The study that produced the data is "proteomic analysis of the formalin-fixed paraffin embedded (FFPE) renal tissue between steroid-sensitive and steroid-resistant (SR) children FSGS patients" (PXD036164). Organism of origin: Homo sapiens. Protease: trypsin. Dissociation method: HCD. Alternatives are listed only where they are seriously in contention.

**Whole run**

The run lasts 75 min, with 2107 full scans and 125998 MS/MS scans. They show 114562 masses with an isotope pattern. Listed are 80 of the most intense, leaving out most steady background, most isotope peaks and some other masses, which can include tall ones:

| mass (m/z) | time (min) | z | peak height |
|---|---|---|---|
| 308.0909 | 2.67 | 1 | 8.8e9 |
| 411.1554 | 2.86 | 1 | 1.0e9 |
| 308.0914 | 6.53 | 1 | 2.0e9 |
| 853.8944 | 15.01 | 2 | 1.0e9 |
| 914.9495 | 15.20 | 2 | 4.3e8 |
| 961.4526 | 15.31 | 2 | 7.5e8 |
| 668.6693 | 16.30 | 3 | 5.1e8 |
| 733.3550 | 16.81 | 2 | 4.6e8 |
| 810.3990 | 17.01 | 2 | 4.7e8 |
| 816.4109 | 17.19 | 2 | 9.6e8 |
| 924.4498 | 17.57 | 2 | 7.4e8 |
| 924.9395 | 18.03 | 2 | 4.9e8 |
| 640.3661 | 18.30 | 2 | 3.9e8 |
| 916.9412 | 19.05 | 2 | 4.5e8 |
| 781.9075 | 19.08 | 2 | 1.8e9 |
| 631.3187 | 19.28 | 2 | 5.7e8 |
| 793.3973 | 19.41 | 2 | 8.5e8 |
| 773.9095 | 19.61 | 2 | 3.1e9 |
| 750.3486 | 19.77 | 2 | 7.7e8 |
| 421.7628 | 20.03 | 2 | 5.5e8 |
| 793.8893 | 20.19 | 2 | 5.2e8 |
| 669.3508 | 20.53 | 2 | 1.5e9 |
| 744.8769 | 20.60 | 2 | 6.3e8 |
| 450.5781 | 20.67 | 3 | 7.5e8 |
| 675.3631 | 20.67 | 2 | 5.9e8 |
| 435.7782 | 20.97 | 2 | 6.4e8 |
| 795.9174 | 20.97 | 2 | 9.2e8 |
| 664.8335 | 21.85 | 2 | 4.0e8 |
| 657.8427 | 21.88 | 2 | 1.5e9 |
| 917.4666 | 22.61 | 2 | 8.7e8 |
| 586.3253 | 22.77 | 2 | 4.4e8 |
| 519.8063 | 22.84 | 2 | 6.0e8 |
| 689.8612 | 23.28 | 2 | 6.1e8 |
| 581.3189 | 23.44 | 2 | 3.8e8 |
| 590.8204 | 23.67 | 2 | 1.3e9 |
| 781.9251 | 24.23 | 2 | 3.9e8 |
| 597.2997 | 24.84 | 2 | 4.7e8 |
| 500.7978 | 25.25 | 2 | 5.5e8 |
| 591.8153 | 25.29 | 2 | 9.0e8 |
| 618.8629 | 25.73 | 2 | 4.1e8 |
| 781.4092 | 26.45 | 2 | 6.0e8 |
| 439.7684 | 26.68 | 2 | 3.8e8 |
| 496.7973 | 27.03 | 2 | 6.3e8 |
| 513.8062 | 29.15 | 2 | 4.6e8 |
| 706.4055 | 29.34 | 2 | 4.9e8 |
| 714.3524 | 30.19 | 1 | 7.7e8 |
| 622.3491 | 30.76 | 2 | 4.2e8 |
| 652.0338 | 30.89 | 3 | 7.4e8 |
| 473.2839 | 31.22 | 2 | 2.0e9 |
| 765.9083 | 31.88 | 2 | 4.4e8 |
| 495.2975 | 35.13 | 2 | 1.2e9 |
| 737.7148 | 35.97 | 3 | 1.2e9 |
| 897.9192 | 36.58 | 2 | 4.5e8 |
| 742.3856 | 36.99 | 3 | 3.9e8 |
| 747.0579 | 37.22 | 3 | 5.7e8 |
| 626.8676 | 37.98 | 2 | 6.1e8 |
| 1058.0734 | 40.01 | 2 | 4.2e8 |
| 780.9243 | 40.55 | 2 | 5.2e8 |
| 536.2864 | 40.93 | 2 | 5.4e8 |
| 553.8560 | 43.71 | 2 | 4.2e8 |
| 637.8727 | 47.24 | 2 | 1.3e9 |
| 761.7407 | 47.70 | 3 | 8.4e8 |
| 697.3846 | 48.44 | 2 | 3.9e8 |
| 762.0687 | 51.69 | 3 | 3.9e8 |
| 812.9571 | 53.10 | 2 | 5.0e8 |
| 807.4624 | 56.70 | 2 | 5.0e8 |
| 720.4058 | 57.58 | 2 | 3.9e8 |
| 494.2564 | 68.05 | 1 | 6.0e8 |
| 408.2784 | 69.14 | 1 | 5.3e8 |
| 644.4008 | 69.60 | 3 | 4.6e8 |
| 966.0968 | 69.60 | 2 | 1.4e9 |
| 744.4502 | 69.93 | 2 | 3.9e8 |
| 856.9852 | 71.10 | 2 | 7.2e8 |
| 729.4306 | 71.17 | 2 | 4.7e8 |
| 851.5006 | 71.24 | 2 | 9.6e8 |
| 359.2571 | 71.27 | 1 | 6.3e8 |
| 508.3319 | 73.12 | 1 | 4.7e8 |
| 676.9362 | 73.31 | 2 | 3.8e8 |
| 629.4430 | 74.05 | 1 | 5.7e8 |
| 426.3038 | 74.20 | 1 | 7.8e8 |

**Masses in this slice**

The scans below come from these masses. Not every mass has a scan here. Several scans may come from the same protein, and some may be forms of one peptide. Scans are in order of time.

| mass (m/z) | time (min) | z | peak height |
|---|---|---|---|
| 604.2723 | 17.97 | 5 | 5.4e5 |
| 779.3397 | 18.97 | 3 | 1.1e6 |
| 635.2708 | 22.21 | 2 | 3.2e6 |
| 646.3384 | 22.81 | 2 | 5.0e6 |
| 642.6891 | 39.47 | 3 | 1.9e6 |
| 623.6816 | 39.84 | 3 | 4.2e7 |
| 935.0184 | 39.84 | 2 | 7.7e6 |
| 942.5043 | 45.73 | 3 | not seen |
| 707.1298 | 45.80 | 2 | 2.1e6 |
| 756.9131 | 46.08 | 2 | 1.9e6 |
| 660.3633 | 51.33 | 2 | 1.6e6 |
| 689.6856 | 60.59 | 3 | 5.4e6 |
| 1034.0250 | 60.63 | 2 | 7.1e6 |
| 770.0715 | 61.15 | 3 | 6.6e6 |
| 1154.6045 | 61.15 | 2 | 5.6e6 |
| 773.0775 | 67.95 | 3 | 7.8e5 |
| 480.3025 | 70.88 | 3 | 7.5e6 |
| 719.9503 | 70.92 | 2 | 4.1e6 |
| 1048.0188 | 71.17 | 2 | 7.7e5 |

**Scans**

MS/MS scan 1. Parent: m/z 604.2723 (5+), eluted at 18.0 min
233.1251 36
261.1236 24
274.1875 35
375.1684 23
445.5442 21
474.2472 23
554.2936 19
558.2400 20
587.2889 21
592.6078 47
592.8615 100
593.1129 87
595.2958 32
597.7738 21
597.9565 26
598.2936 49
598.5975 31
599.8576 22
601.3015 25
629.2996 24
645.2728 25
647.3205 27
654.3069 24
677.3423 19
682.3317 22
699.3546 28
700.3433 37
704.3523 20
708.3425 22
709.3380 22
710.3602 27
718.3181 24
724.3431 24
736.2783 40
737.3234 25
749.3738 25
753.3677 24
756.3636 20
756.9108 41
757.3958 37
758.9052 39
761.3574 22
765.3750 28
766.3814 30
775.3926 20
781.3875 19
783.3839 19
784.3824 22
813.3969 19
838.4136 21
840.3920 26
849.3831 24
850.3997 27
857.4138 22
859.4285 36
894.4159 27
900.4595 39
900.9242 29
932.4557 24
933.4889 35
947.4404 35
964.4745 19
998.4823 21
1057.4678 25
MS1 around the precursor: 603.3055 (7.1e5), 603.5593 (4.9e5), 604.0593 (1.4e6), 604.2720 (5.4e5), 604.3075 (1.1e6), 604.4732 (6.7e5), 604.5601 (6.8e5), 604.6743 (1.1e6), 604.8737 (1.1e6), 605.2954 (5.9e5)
Annotated peaks: 629.2996 = y6 | 700.3433 = y7 +A | 894.4159 = y9 +GH | 1057.4678 = y10 +Y | 597.7738 = y11 2+ +H | 654.3069 = y12 2+ +L | 761.3574 = y22 3+ | 736.2783 = b6 | 682.3317 = y7-H2O | 558.2400 = b5-H2O
Match: HSSYTC[Carbamidomethyl]IC[Carbamidomethyl]GSGENSAVLHYGHAGAPNDR
Certainty: 90%
Source protein: Xaa-Pro dipeptidase (PEPD, P12955)

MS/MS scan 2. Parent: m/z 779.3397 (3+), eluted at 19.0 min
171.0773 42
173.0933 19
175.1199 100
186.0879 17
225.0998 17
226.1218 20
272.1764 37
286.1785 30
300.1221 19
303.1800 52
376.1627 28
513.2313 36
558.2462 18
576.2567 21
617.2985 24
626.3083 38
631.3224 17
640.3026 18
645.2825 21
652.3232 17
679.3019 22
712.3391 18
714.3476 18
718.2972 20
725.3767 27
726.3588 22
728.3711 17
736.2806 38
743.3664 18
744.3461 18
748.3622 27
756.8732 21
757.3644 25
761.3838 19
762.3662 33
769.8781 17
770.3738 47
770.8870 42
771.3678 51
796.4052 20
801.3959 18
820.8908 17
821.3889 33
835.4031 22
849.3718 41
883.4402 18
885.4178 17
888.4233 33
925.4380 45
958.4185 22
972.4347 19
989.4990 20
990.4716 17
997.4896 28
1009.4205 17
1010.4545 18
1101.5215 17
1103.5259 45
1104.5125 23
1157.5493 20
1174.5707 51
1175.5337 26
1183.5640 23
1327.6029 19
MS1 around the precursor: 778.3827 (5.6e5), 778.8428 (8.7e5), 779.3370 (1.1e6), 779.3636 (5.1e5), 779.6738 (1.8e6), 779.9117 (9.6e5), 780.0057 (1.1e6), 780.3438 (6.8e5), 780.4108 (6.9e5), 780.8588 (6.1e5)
Annotated peaks: 376.1627 = y3 +YGH | 513.2313 = y4 +H | 626.3083 = y5 +L | 725.3767 = y6 +V | 796.4052 = y7 +A | 883.4402 = y8 +S | 997.4896 = y9 +N | 1183.5640 = y11 +GE | 1327.6029 = y13 +GS | 225.0998 = b2 +HS | 736.2806 = b6 | 849.3718 = b7 +I
Match: HSSYTC[Carbamidomethyl]IC[Carbamidomethyl]GSGENSAVLHYGH
Certainty: 99%
Source protein: Xaa-Pro dipeptidase (PEPD, P12955)

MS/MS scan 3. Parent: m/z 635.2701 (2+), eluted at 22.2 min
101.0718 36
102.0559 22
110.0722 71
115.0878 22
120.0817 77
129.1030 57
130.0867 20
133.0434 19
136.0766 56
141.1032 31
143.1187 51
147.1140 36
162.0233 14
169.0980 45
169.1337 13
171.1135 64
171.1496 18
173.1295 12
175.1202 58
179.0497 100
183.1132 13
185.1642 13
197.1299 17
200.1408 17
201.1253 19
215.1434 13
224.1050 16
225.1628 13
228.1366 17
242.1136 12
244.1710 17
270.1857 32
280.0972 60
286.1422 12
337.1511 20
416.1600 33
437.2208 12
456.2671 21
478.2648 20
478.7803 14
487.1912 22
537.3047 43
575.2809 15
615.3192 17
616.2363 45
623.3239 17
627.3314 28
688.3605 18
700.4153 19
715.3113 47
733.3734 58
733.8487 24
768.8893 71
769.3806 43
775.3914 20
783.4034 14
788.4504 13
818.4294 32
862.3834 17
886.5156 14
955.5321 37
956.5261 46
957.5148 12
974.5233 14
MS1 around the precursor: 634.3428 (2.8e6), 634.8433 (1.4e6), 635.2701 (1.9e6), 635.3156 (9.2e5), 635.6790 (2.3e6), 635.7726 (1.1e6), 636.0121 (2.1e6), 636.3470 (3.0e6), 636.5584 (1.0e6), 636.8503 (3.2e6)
Annotated peaks: 179.0497 = y1 +C[Carbamidomethyl] | 280.0972 = y2 +T | 416.1600 = b3 +DYH | 487.1912 = b4 +A | 616.2363 = b5 +E | 715.3113 = b6 +V | 862.3834 = b7 +F | 437.2208 = internal-HAEV | 101.0718 = imm(Q) | 102.0559 = imm(E) | 110.0722 = imm(H) | 120.0817 = imm(F) | 133.0434 = imm(C(cam)) | 136.0766 = imm(Y)
Match: DYHAEVFQTC[Carbamidomethyl]
Certainty: 99%
Source protein: Enoyl-CoA hydratase domain-containing protein 3, mitochondrial (ECHDC3, Q96DC8)

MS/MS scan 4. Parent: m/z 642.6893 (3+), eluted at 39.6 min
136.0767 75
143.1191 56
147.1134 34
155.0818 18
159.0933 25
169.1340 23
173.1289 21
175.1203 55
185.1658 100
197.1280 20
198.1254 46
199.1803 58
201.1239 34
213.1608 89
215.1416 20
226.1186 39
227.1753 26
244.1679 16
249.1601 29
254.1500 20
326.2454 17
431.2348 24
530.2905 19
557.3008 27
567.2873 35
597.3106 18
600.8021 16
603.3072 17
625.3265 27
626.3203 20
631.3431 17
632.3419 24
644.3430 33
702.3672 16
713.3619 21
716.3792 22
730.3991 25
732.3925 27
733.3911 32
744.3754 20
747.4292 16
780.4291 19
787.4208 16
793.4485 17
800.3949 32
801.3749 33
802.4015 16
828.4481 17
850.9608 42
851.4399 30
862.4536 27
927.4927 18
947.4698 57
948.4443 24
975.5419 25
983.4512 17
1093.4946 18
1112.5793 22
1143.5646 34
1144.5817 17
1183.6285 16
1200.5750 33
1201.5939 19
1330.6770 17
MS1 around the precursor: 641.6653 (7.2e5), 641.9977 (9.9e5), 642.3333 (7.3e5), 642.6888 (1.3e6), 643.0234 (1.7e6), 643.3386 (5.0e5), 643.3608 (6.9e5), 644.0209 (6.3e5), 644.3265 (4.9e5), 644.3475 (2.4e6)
Annotated peaks: 147.1134 = y1 +K | 713.3619 = y6 | 800.3949 = y7 +S | 947.4698 = y8 +F | 600.8021 = y11 2+ +GPV | 213.1608 = b2 +VI | 326.2454 = b3 +I | 185.1658 = a2 | 254.1500 = internal-GPV
Match: VIIISAEGPVFSSGH[Carbamidomethyl]DLK
Certainty: 70%
Competing matches: VIIISAEGPVFSSGHD[Carbamidomethyl]LK 5%
The doubt is over which residue is modified.
Source protein: Enoyl-CoA hydratase domain-containing protein 3, mitochondrial (ECHDC3, Q96DC8), if the peptide is right

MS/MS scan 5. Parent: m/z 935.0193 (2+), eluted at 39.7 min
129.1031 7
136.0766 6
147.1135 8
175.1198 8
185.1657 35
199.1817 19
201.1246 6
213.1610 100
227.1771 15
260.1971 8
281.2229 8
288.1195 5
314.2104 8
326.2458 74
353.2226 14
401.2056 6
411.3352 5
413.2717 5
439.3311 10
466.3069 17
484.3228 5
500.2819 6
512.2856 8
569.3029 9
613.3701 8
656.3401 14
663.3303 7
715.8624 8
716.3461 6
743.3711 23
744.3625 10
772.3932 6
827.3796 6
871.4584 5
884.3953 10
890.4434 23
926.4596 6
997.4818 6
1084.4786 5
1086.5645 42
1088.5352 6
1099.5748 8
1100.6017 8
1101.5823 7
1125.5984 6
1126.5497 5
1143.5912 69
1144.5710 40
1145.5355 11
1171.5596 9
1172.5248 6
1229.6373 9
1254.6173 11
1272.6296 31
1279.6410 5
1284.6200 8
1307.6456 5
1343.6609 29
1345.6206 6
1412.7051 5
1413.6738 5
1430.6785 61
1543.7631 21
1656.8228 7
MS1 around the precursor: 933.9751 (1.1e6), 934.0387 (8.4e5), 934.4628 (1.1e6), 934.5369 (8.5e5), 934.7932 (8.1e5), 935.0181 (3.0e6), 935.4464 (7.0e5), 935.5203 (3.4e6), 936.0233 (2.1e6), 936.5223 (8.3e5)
Annotated peaks: 147.1135 = y1 +K | 260.1971 = y2 +L | 512.2856 = y4 +HD | 569.3029 = y5 +G | 656.3401 = y6 +S | 743.3711 = y7 +S | 890.4434 = y8 +F | 1086.5645 = y10 +PV | 1143.5912 = y11 +G | 1272.6296 = y12 +E | 1343.6609 = y13 +A | 715.8624 = y14 2+ +S | 772.3932 = y15 2+ +I | 213.1610 = b2 +VI | 326.2458 = b3 +I | 439.3311 = b4 +I | 129.1031 = y1-H2O | 1126.5497 = y11-NH3 | 1254.6173 = y12-H2O | 663.3303 = y13-H2O 2+ | 1412.7051 = y14-H2O | 1413.6738 = y14-NH3 | 185.1657 = a2 | 411.3352 = a4 | 199.1817 = internal-II-CO | 201.1246 = internal-IS | 227.1771 = internal-II | 288.1195 = internal-SAE | 314.2104 = internal-IIS | 401.2056 = internal-ISAE
Match: VIIISAEGPVFSSGHDLK
Certainty: 99%
Source protein: Enoyl-CoA hydratase domain-containing protein 3, mitochondrial (ECHDC3, Q96DC8)

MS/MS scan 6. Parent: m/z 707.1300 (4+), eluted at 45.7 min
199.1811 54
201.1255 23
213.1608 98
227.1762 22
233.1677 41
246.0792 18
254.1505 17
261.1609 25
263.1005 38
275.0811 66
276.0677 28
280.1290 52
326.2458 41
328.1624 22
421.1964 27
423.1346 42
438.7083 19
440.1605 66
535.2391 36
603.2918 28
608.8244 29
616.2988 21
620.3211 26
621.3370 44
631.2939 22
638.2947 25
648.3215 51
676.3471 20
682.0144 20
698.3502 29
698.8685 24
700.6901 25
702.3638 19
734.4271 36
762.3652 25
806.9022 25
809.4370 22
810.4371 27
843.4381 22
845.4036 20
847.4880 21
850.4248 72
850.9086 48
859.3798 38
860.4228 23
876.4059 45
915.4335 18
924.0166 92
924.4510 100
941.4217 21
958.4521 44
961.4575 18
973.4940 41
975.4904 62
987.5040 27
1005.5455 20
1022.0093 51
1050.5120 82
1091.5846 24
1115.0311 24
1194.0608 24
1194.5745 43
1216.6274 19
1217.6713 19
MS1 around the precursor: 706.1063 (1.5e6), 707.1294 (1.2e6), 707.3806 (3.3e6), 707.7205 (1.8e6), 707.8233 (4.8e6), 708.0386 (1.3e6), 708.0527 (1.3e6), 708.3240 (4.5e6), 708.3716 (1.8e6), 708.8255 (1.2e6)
Annotated peaks: 961.4575 = y8 | 608.8244 = y10 2+ +LK[Methyl] | 806.9022 = y14 2+ | 850.4248 = y15 2+ +S | 616.2988 = y16 3+ +F | 973.4940 = y17 2+ +V | 1022.0093 = y18 2+ +P | 1050.5120 = y19 2+ +G | 700.6901 = y19 3+ | 1115.0311 = y20 2+ +E | 1194.0608 = y22 2+ +SA | 213.1608 = b2 +VI | 326.2458 = b3 +I | 915.4335 = y16-NH3 2+ | 924.0166 = b18-H2O 2+ | 254.1505 = internal-GPV
Match: VIIISAEGPVFSSGHDLK[Methyl]ELTEEQGR
Certainty: 20%
Competing matches: VIIISAEGPVFSSGHDLKELTE[Methyl]EQGR 5%; VIIISAEGPVFSSGHDLKELTEE[Methyl]QGR 5%; VIIISAEGPVFSSGHDLKE[Methyl]LTEEQGR 5%
The doubt is over which residue is modified.
Source protein: Enoyl-CoA hydratase domain-containing protein 3, mitochondrial (ECHDC3, Q96DC8), if the peptide is right

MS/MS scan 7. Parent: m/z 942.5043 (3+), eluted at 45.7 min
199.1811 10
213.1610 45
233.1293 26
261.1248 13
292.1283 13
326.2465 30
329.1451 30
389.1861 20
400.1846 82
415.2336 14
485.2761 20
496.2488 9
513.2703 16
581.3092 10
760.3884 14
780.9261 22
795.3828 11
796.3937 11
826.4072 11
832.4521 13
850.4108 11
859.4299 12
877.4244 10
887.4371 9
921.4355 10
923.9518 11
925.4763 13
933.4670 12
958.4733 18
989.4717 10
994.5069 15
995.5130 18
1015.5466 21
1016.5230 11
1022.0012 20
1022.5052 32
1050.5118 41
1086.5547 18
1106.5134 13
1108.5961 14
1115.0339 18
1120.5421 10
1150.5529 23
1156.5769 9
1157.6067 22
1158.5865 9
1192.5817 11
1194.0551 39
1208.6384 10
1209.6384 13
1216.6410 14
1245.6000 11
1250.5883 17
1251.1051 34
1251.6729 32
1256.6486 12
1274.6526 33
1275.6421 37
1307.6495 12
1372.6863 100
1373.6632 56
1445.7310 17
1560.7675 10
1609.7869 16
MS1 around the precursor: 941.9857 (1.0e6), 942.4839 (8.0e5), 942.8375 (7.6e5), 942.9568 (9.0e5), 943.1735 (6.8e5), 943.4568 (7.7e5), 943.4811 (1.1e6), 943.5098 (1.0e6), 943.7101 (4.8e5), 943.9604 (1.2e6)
Annotated peaks: 1216.6410 = y10 | 850.4108 = y15 2+ | 923.9518 = y16 2+ +F | 1022.0012 = y18 2+ +PV | 1050.5118 = y19 2+ +G | 1115.0339 = y20 2+ +E | 1150.5529 = y21 2+ +A | 1194.0551 = y22 2+ +S | 213.1610 = b2 +VI | 326.2465 = b3 +I | 1106.5134 = y20-NH3 2+ | 796.3937 = b16-H2O 2+ | 1022.5052 = y18 2+ 13C
Match: VIIISAEGPVFSSGHDLK[Methyl]ELTEEQGR
Certainty: 20%
Competing matches: VIIISAEGPVFSSGHDLKE[Methyl]LTEEQGR 5%; VIIISAEGPVFSSGHDLKELTE[Methyl]EQGR 5%; VIIISAEGPVFSSGHDLKELTEE[Methyl]QGR 5%
The doubt is over which residue is modified.
Source protein: Enoyl-CoA hydratase domain-containing protein 3, mitochondrial (ECHDC3, Q96DC8), if the peptide is right

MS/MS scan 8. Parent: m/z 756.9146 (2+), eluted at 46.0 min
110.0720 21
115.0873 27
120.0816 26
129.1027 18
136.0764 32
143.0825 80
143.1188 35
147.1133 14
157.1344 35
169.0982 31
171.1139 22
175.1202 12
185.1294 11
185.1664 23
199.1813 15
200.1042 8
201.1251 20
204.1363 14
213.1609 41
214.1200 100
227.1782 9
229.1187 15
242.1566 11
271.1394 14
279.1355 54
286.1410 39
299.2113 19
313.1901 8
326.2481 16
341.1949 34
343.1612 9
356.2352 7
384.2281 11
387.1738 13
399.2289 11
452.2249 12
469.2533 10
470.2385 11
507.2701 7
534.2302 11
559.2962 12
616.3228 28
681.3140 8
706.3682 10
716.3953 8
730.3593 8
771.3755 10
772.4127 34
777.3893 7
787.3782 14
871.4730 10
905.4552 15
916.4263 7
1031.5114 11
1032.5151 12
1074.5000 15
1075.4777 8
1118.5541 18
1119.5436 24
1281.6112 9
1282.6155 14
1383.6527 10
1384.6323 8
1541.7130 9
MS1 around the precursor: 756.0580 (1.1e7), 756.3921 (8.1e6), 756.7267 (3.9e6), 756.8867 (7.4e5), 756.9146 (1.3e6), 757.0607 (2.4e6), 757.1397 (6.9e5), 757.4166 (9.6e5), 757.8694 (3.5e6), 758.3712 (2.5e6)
Relative to scan 5, this peptide measures about 356.21 Da lighter. Shared peaks include scan 5's b2 and b3. Shifted by that mass: that scan's y8 to 534.2302 (y5 here), y10 to 730.3593 (y7 here), y11 to 787.3782 (y8 here), y12 to 916.4263 (y9 here).
Annotated peaks: 387.1738 = y4 | 534.2302 = y5 +F | 730.3593 = y7 +PV | 787.3782 = y8 +G | 916.4263 = y9 +E | 1074.5000 = y11 +SA | 213.1609 = b2 +VI | 326.2481 = b3 +I | 185.1664 = a2 | 110.0720 = imm(H) | 120.0816 = imm(F)
Match: VIIISAEGPVFSSGH
Certainty: 90%
Source protein: Enoyl-CoA hydratase domain-containing protein 3, mitochondrial (ECHDC3, Q96DC8)

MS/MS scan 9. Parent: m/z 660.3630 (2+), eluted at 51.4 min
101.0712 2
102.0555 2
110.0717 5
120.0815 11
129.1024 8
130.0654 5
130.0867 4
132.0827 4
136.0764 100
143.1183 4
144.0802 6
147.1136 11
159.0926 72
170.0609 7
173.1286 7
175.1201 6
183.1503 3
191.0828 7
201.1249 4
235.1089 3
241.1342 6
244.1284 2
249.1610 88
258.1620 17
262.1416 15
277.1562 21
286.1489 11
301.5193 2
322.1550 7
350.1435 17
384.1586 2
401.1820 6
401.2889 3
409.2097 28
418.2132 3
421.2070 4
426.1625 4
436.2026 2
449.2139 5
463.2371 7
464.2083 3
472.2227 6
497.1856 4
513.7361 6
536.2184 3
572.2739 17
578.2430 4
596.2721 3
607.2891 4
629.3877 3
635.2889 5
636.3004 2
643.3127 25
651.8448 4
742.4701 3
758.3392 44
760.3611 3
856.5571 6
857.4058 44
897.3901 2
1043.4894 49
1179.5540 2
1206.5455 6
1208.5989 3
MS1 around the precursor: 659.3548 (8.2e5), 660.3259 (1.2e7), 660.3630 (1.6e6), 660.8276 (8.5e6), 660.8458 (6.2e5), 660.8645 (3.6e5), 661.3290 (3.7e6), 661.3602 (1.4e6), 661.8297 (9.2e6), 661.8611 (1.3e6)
Annotated peaks: 175.1201 = y1 +R | 401.2889 = y3 +LL | 629.3877 = y5 +LD | 742.4701 = y6 +I | 578.2430 = b5 | 651.8448 = precursor-NH3 2+ | 101.0712 = imm(Q) | 110.0717 = imm(H)
Match: [Gln->pyro-Glu]-QQSHNILDLLR
Certainty: 50%
Source protein: Organic cation/carnitine transporter 2 (SLC22A5, O76082), if the peptide is right
Probably co-isolated: LYWVDAYFDK [z=2] - 147.1136 = y1 | 262.1416 = y2 | 277.1562 = b2 | 409.2097 = y3 | 463.2371 = b3 | 572.2739 = y4 | 643.3127 = y5 | 758.3392 = y6 | 857.4058 = y7 | 1043.4894 = y8 | 1206.5455 = y9

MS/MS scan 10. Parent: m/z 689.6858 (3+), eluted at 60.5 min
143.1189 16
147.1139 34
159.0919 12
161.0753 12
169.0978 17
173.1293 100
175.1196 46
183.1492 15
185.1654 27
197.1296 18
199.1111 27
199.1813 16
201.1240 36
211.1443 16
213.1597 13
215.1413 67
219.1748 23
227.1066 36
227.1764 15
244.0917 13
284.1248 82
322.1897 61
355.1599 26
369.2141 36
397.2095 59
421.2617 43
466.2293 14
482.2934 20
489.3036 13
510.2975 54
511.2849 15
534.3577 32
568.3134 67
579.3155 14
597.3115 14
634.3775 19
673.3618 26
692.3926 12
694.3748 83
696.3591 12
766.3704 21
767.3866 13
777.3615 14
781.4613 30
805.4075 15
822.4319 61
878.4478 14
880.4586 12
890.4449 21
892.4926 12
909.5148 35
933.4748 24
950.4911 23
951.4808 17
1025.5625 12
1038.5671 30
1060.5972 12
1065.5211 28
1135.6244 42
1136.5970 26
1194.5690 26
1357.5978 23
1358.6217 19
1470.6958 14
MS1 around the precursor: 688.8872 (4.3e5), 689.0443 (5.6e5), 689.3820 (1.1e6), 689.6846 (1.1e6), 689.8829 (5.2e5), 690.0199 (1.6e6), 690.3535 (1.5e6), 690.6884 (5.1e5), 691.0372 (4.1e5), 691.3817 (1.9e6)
Annotated peaks: 175.1196 = y1 +R | 322.1897 = y2 +F | 421.2617 = y3 +V | 694.3748 = y5 +C[Carbamidomethyl]L | 822.4319 = y6 +Q | 950.4911 = y7 +Q | 1065.5211 = y8 +D | 1194.5690 = y9 +E | 1470.6958 = y11 +LY | 201.1240 = b2 +SL | 369.2141 = b4 +PA | 805.4075 = y6-NH3 | 933.4748 = y7-NH3 | 466.2293 = b5-H2O | 579.3155 = b6-H2O | 692.3926 = b7-H2O | 173.1293 = a2 | 284.1248 = internal-PAD | 397.2095 = internal-LPAD | 510.2975 = internal-PADIL | 673.3618 = internal-PADILY
Match: SLPADILYEDQQC[Carbamidomethyl]LVFR
Certainty: 99%
Source protein: Adenosine 5'-monophosphoramidase HINT2 (HINT2, Q9BX68)

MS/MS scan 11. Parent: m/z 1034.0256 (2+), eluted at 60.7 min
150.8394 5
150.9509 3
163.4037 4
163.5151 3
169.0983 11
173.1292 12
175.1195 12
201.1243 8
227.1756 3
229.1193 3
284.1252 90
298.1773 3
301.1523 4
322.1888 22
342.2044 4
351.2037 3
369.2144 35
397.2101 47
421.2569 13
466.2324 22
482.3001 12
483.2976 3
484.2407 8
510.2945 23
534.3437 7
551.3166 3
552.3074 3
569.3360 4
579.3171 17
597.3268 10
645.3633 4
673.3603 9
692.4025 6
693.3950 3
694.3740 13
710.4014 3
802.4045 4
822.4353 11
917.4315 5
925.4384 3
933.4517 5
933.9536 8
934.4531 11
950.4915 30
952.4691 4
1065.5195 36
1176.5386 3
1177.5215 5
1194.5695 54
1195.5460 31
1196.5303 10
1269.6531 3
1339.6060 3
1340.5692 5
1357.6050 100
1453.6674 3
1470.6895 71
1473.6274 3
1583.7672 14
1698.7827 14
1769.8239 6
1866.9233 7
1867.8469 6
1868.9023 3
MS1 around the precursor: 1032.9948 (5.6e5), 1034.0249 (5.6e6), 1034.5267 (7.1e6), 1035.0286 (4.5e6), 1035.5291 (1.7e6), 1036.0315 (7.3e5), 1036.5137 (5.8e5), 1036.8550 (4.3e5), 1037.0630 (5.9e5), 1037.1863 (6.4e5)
Same neutral mass as scan 10, in a different charge state and at about the same time. Recurring here: scan 10's y2, y3, y5, y6, y7, y8, y9 and y11.
Annotated peaks: 175.1195 = y1 +R | 322.1888 = y2 +F | 421.2569 = y3 +V | 534.3437 = y4 +L | 694.3740 = y5 +C[Carbamidomethyl] | 822.4353 = y6 +Q | 950.4915 = y7 +Q | 1065.5195 = y8 +D | 1194.5695 = y9 +E | 1357.6050 = y10 +Y | 1470.6895 = y11 +L | 1583.7672 = y12 +I | 1866.9233 = y15 +PAD | 933.9536 = y15 2+ | 201.1243 = b2 +SL | 298.1773 = b3 +P | 369.2144 = b4 +A | 484.2407 = b5 +D | 597.3268 = b6 +I | 710.4014 = b7 +L | 933.4517 = y7-NH3 | 1176.5386 = y9-H2O | 1177.5215 = y9-NH3 | 1339.6060 = y10-H2O | 1453.6674 = y11-NH3 | 925.4384 = y15-NH3 2+ | 351.2037 = b4-H2O | 466.2324 = b5-H2O | 579.3171 = b6-H2O | 692.4025 = b7-H2O | 173.1292 = a2 | 169.0983 = internal-PA | 227.1756 = internal-IL | 229.1193 = internal-DI | 284.1252 = internal-PAD | 342.2044 = internal-DIL | 397.2101 = internal-LPAD | 510.2945 = internal-PADIL | 673.3603 = internal-PADILY | 934.4531 = y15 2+ 13C
Match: SLPADILYEDQQC[Carbamidomethyl]LVFR
Certainty: 99%
Source protein: Adenosine 5'-monophosphoramidase HINT2 (HINT2, Q9BX68)

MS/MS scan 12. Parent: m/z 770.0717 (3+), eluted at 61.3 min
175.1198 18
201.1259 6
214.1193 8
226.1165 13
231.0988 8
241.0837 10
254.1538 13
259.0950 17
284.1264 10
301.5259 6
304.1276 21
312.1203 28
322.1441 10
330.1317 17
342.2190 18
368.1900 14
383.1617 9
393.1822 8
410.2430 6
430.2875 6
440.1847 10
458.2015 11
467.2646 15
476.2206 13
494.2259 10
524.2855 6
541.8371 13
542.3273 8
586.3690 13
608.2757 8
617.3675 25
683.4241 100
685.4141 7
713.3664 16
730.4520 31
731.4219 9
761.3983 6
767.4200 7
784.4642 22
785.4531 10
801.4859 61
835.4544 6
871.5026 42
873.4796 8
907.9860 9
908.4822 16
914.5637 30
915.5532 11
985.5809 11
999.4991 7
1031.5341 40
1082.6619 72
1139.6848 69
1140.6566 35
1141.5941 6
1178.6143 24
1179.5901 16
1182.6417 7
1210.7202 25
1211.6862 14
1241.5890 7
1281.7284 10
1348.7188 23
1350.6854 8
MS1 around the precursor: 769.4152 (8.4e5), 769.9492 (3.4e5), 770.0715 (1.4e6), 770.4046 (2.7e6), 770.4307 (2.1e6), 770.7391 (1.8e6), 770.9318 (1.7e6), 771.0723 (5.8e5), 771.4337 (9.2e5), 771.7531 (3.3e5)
Annotated peaks: 175.1198 = y1 +R | 586.3690 = y6 | 683.4241 = y7 +P | 342.2190 = y7 2+ | 784.4642 = y8 +T | 871.5026 = y9 +S | 1031.5341 = y10 +C[Carbamidomethyl] | 1178.6143 = y11 +F | 1348.7188 = y13 +GL | 907.9860 = y18 2+ | 322.1441 = b3 +SSF | 393.1822 = b4 +A | 494.2259 = b5 +T | 304.1276 = b3-H2O | 476.2206 = b5-H2O | 999.4991 = b11-H2O | 467.2646 = internal-PGVNV | 524.2855 = internal-PGVNVG | 908.4822 = y18 2+ 13C
Match: SSFATPGVNVGLFC[Carbamidomethyl]STPGVALAR
Certainty: 99%
Source protein: Enoyl-CoA hydratase domain-containing protein 3, mitochondrial (ECHDC3, Q96DC8)
Probably co-isolated: EEAAGPALALSLIER [z=2] - 259.0950 = b2 | 330.1317 = b3 | 617.3675 = y5 | 730.4520 = y6 | 801.4859 = y7 | 1082.6619 = y10 | 1139.6848 = y11 | 1210.7202 = y12

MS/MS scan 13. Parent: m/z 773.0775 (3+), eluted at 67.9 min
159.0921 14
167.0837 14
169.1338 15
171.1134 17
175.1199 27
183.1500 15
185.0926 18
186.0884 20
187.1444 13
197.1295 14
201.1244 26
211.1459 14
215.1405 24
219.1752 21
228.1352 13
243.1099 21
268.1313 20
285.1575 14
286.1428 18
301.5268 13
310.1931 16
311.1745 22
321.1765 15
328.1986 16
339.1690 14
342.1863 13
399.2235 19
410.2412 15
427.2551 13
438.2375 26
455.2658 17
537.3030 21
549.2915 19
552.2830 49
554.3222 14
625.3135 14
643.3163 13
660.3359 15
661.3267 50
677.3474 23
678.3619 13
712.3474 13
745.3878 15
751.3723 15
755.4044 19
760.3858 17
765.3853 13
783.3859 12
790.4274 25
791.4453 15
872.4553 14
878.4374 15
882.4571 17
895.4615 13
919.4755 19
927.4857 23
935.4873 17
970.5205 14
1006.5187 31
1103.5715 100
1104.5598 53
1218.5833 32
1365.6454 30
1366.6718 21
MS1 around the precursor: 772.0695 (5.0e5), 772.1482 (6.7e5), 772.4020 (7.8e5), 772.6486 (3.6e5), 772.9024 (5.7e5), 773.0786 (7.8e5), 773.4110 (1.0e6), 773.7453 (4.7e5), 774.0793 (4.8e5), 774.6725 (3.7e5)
Annotated peaks: 321.1765 = y3 +SSK | 549.2915 = y5 +DL | 677.3474 = y6 +Q | 790.4274 = y7 +L | 919.4755 = y8 +E | 1006.5187 = y9 +S | 1103.5715 = y10 +P | 552.2830 = y10 2+ | 1218.5833 = y11 +D | 1365.6454 = y12 +F | 186.0884 = b2 +AN | 243.1099 = b3 +G | 455.2658 = b5 +IV | 554.3222 = b6 +V | 339.1690 = b4-NH3 | 438.2375 = b5-NH3 | 537.3030 = b6-NH3 | 268.1313 = internal-PST-H2O | 285.1575 = internal-NGI | 286.1428 = internal-PST | 399.2235 = internal-PSTI
Match: ANGIVVPSTIFDPSELQDLSSK
Certainty: 99%
Source protein: Organic cation/carnitine transporter 2 (SLC22A5, O76082)

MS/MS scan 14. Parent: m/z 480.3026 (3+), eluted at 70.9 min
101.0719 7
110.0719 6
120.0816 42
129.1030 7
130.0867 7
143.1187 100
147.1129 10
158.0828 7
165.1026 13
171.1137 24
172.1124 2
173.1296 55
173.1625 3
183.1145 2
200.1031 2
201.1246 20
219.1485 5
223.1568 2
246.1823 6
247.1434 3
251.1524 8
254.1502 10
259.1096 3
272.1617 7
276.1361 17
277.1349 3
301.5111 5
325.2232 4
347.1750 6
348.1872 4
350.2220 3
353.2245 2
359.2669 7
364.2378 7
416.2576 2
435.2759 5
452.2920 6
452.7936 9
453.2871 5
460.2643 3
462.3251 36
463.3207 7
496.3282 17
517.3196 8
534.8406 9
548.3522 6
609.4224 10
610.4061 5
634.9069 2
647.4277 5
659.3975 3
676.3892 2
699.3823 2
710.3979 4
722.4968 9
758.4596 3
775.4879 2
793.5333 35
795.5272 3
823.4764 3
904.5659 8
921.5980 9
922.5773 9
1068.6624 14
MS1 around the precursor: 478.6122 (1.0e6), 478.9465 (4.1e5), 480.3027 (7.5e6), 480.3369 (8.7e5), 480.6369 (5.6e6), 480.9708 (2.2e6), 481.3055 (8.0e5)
Annotated peaks: 147.1129 = y1 +K | 246.1823 = y2 +V | 359.2669 = y3 +L | 496.3282 = y4 +H | 722.4968 = y6 +LI | 793.5333 = y7 +A | 921.5980 = y8 +Q | 1068.6624 = y9 +F | 171.1137 = b2 +GI | 272.1617 = b3 +T | 129.1030 = y1-H2O | 130.0867 = y1-NH3 | 904.5659 = y8-NH3 | 254.1502 = b3-H2O | 353.2245 = b4-H2O | 699.3823 = b7-H2O | 143.1187 = a2 | 173.1296 = internal-TV-CO | 183.1145 = internal-TV-H2O | 200.1031 = internal-QA | 201.1246 = internal-TV | 219.1485 = internal-VF-CO | 223.1568 = internal-IH-CO | 247.1434 = internal-VF | 251.1524 = internal-IH | 276.1361 = internal-FQ | 347.1750 = internal-FQA | 350.2220 = internal-HLV | 364.2378 = internal-LIH | 435.2759 = internal-ALIH | 101.0719 = imm(Q) | 110.0719 = imm(H) | 120.0816 = imm(F)
Match: GITVFQALIHLVK
Certainty: 99%
Source protein: Proton-coupled amino acid transporter 2 (SLC36A2, Q495M3)

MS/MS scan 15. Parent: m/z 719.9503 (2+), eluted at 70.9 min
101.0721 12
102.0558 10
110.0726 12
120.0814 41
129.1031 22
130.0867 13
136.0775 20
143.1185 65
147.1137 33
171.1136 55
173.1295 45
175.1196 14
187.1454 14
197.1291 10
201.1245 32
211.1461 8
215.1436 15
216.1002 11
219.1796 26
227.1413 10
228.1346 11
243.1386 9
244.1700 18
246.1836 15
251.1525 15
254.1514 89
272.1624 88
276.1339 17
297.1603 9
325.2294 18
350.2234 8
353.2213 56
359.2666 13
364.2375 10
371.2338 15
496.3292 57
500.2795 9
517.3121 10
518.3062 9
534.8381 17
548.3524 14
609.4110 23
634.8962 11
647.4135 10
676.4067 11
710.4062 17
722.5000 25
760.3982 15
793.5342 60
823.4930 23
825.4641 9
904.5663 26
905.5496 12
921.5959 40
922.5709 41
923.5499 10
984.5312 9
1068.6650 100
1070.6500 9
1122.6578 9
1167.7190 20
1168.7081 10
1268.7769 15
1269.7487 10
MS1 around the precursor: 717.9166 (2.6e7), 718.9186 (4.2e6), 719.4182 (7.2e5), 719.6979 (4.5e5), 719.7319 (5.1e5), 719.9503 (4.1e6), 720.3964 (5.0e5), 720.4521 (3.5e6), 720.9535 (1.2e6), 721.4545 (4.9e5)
The same neutral mass as scan 14, at another charge and at about the same time. The peaks in common include that scan's y1, y2, y3, y4, y6, y7, y8 and y9.
Annotated peaks: 147.1137 = y1 +K | 246.1836 = y2 +V | 359.2666 = y3 +L | 496.3292 = y4 +H | 609.4110 = y5 +I | 722.5000 = y6 +L | 793.5342 = y7 +A | 921.5959 = y8 +Q | 1068.6650 = y9 +F | 534.8381 = y9 2+ | 1167.7190 = y10 +V | 1268.7769 = y11 +T | 634.8962 = y11 2+ | 171.1136 = b2 +GI | 272.1624 = b3 +T | 371.2338 = b4 +V | 518.3062 = b5 +F | 129.1031 = y1-H2O | 130.0867 = y1-NH3 | 904.5663 = y8-NH3 | 254.1514 = b3-H2O | 353.2213 = b4-H2O | 143.1185 = a2 | 244.1700 = a3 | 173.1295 = internal-TV-CO | 201.1245 = internal-TV | 251.1525 = internal-IH | 276.1339 = internal-FQ | 350.2234 = internal-HLV | 364.2375 = internal-LIH | 101.0721 = imm(Q) | 110.0726 = imm(H) | 120.0814 = imm(F)
Match: GITVFQALIHLVK
Certainty: 99%
Source protein: Proton-coupled amino acid transporter 2 (SLC36A2, Q495M3)

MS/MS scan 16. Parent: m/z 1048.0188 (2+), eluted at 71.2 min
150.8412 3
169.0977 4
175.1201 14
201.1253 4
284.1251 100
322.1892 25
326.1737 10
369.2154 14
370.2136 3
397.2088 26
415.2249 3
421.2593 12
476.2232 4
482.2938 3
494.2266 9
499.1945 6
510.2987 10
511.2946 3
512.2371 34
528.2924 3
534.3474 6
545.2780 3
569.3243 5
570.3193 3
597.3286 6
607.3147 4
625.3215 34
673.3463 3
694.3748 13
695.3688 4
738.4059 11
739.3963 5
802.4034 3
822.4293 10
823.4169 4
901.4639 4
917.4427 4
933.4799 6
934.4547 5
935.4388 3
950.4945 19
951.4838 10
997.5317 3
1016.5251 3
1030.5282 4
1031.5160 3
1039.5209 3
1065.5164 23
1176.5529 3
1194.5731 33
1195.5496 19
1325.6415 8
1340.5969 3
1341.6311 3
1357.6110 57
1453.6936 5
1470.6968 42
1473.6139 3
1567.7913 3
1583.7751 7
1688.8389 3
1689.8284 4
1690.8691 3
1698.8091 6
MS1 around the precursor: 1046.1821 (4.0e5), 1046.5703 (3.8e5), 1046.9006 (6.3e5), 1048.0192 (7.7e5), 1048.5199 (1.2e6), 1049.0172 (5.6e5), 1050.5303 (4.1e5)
Against scan 11, the neutral mass is about 27.99 Da heavier. The peaks in common include that scan's y5, y6, y7, y8, y9, y10, y11 and y12. Shifted by that mass: that scan's b4 to 397.2088, b5 to 512.2371, b6 to 625.3215.
Annotated peaks: 175.1201 = y1 +R | 322.1892 = y2 +F | 421.2593 = y3 +V | 534.3474 = y4 +L | 694.3748 = y5 +C[Carbamidomethyl] | 822.4293 = y6 +Q | 950.4945 = y7 +Q | 1065.5164 = y8 +D | 1194.5731 = y9 +E | 1357.6110 = y10 +Y | 1470.6968 = y11 +L | 1583.7751 = y12 +I | 1698.8091 = y13 +D | 326.1737 = b3 +[Formyl]-SLP | 397.2088 = b4 +A | 512.2371 = b5 +D | 625.3215 = b6 +I | 738.4059 = b7 +L | 901.4639 = b8 +Y | 1030.5282 = b9 +E | 1176.5529 = y9-H2O | 1340.5969 = y10-NH3 | 1453.6936 = y11-NH3 | 494.2266 = b5-H2O | 607.3147 = b6-H2O | 201.1253 = a2 | 369.2154 = a4 | 597.3286 = a6 | 169.0977 = internal-PA | 284.1251 = internal-PAD
Match: [Formyl]-SLPADILYEDQQC[Carbamidomethyl]LVFR
Certainty: 70%
Source protein: Adenosine 5'-monophosphoramidase HINT2 (HINT2, Q9BX68), if the peptide is right

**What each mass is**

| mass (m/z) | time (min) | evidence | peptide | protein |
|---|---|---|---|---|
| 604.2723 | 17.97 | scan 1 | HSSYTC[Carbamidomethyl]IC[Carbamidomethyl]GSGENSAVLHYGHAGAPNDR | PEPD |
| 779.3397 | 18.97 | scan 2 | HSSYTC[Carbamidomethyl]IC[Carbamidomethyl]GSGENSAVLHYGH | PEPD |
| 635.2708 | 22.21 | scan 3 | DYHAEVFQTC[Carbamidomethyl] | ECHDC3 |
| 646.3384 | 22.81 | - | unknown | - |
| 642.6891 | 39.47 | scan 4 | VIIISAEGPVFSSGH[Carbamidomethyl]DLK (uncertain) | ECHDC3, if the peptide is right |
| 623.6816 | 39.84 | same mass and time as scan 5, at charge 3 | VIIISAEGPVFSSGHDLK | ECHDC3 |
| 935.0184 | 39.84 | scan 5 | VIIISAEGPVFSSGHDLK | ECHDC3 |
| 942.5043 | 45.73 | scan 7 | VIIISAEGPVFSSGHDLK[Methyl]ELTEEQGR (only a guess) | ECHDC3, if the peptide is right |
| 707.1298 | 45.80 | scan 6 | VIIISAEGPVFSSGHDLK[Methyl]ELTEEQGR (only a guess) | ECHDC3, if the peptide is right |
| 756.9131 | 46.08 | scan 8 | VIIISAEGPVFSSGH | ECHDC3 |
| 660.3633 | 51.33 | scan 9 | [Gln->pyro-Glu]-QQSHNILDLLR (only a guess) | SLC22A5, if the peptide is right |
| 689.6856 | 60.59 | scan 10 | SLPADILYEDQQC[Carbamidomethyl]LVFR | HINT2 |
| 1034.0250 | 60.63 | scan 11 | SLPADILYEDQQC[Carbamidomethyl]LVFR | HINT2 |
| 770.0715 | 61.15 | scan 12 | SSFATPGVNVGLFC[Carbamidomethyl]STPGVALAR | ECHDC3 |
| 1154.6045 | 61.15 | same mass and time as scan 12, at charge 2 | SSFATPGVNVGLFC[Carbamidomethyl]STPGVALAR | ECHDC3 |
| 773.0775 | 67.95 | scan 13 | ANGIVVPSTIFDPSELQDLSSK | SLC22A5 |
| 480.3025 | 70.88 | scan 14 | GITVFQALIHLVK | SLC36A2 |
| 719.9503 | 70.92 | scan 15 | GITVFQALIHLVK | SLC36A2 |
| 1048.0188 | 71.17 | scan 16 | [Formyl]-SLPADILYEDQQC[Carbamidomethyl]LVFR (uncertain) | HINT2, if the peptide is right |

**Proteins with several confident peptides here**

- Scans 1 and 2: 2 peptides of Xaa-Pro dipeptidase (PEPD, P12955). These scans cover residues 238-265 of its 493 residues.
- Scans 3, 5, 8 and 12: 4 peptides of Enoyl-CoA hydratase domain-containing protein 3, mitochondrial (ECHDC3, Q96DC8). These scans cover residues 93-110, 119-128 and 170-192 of its 303 residues. Scans 4, 6 and 7 may belong here too.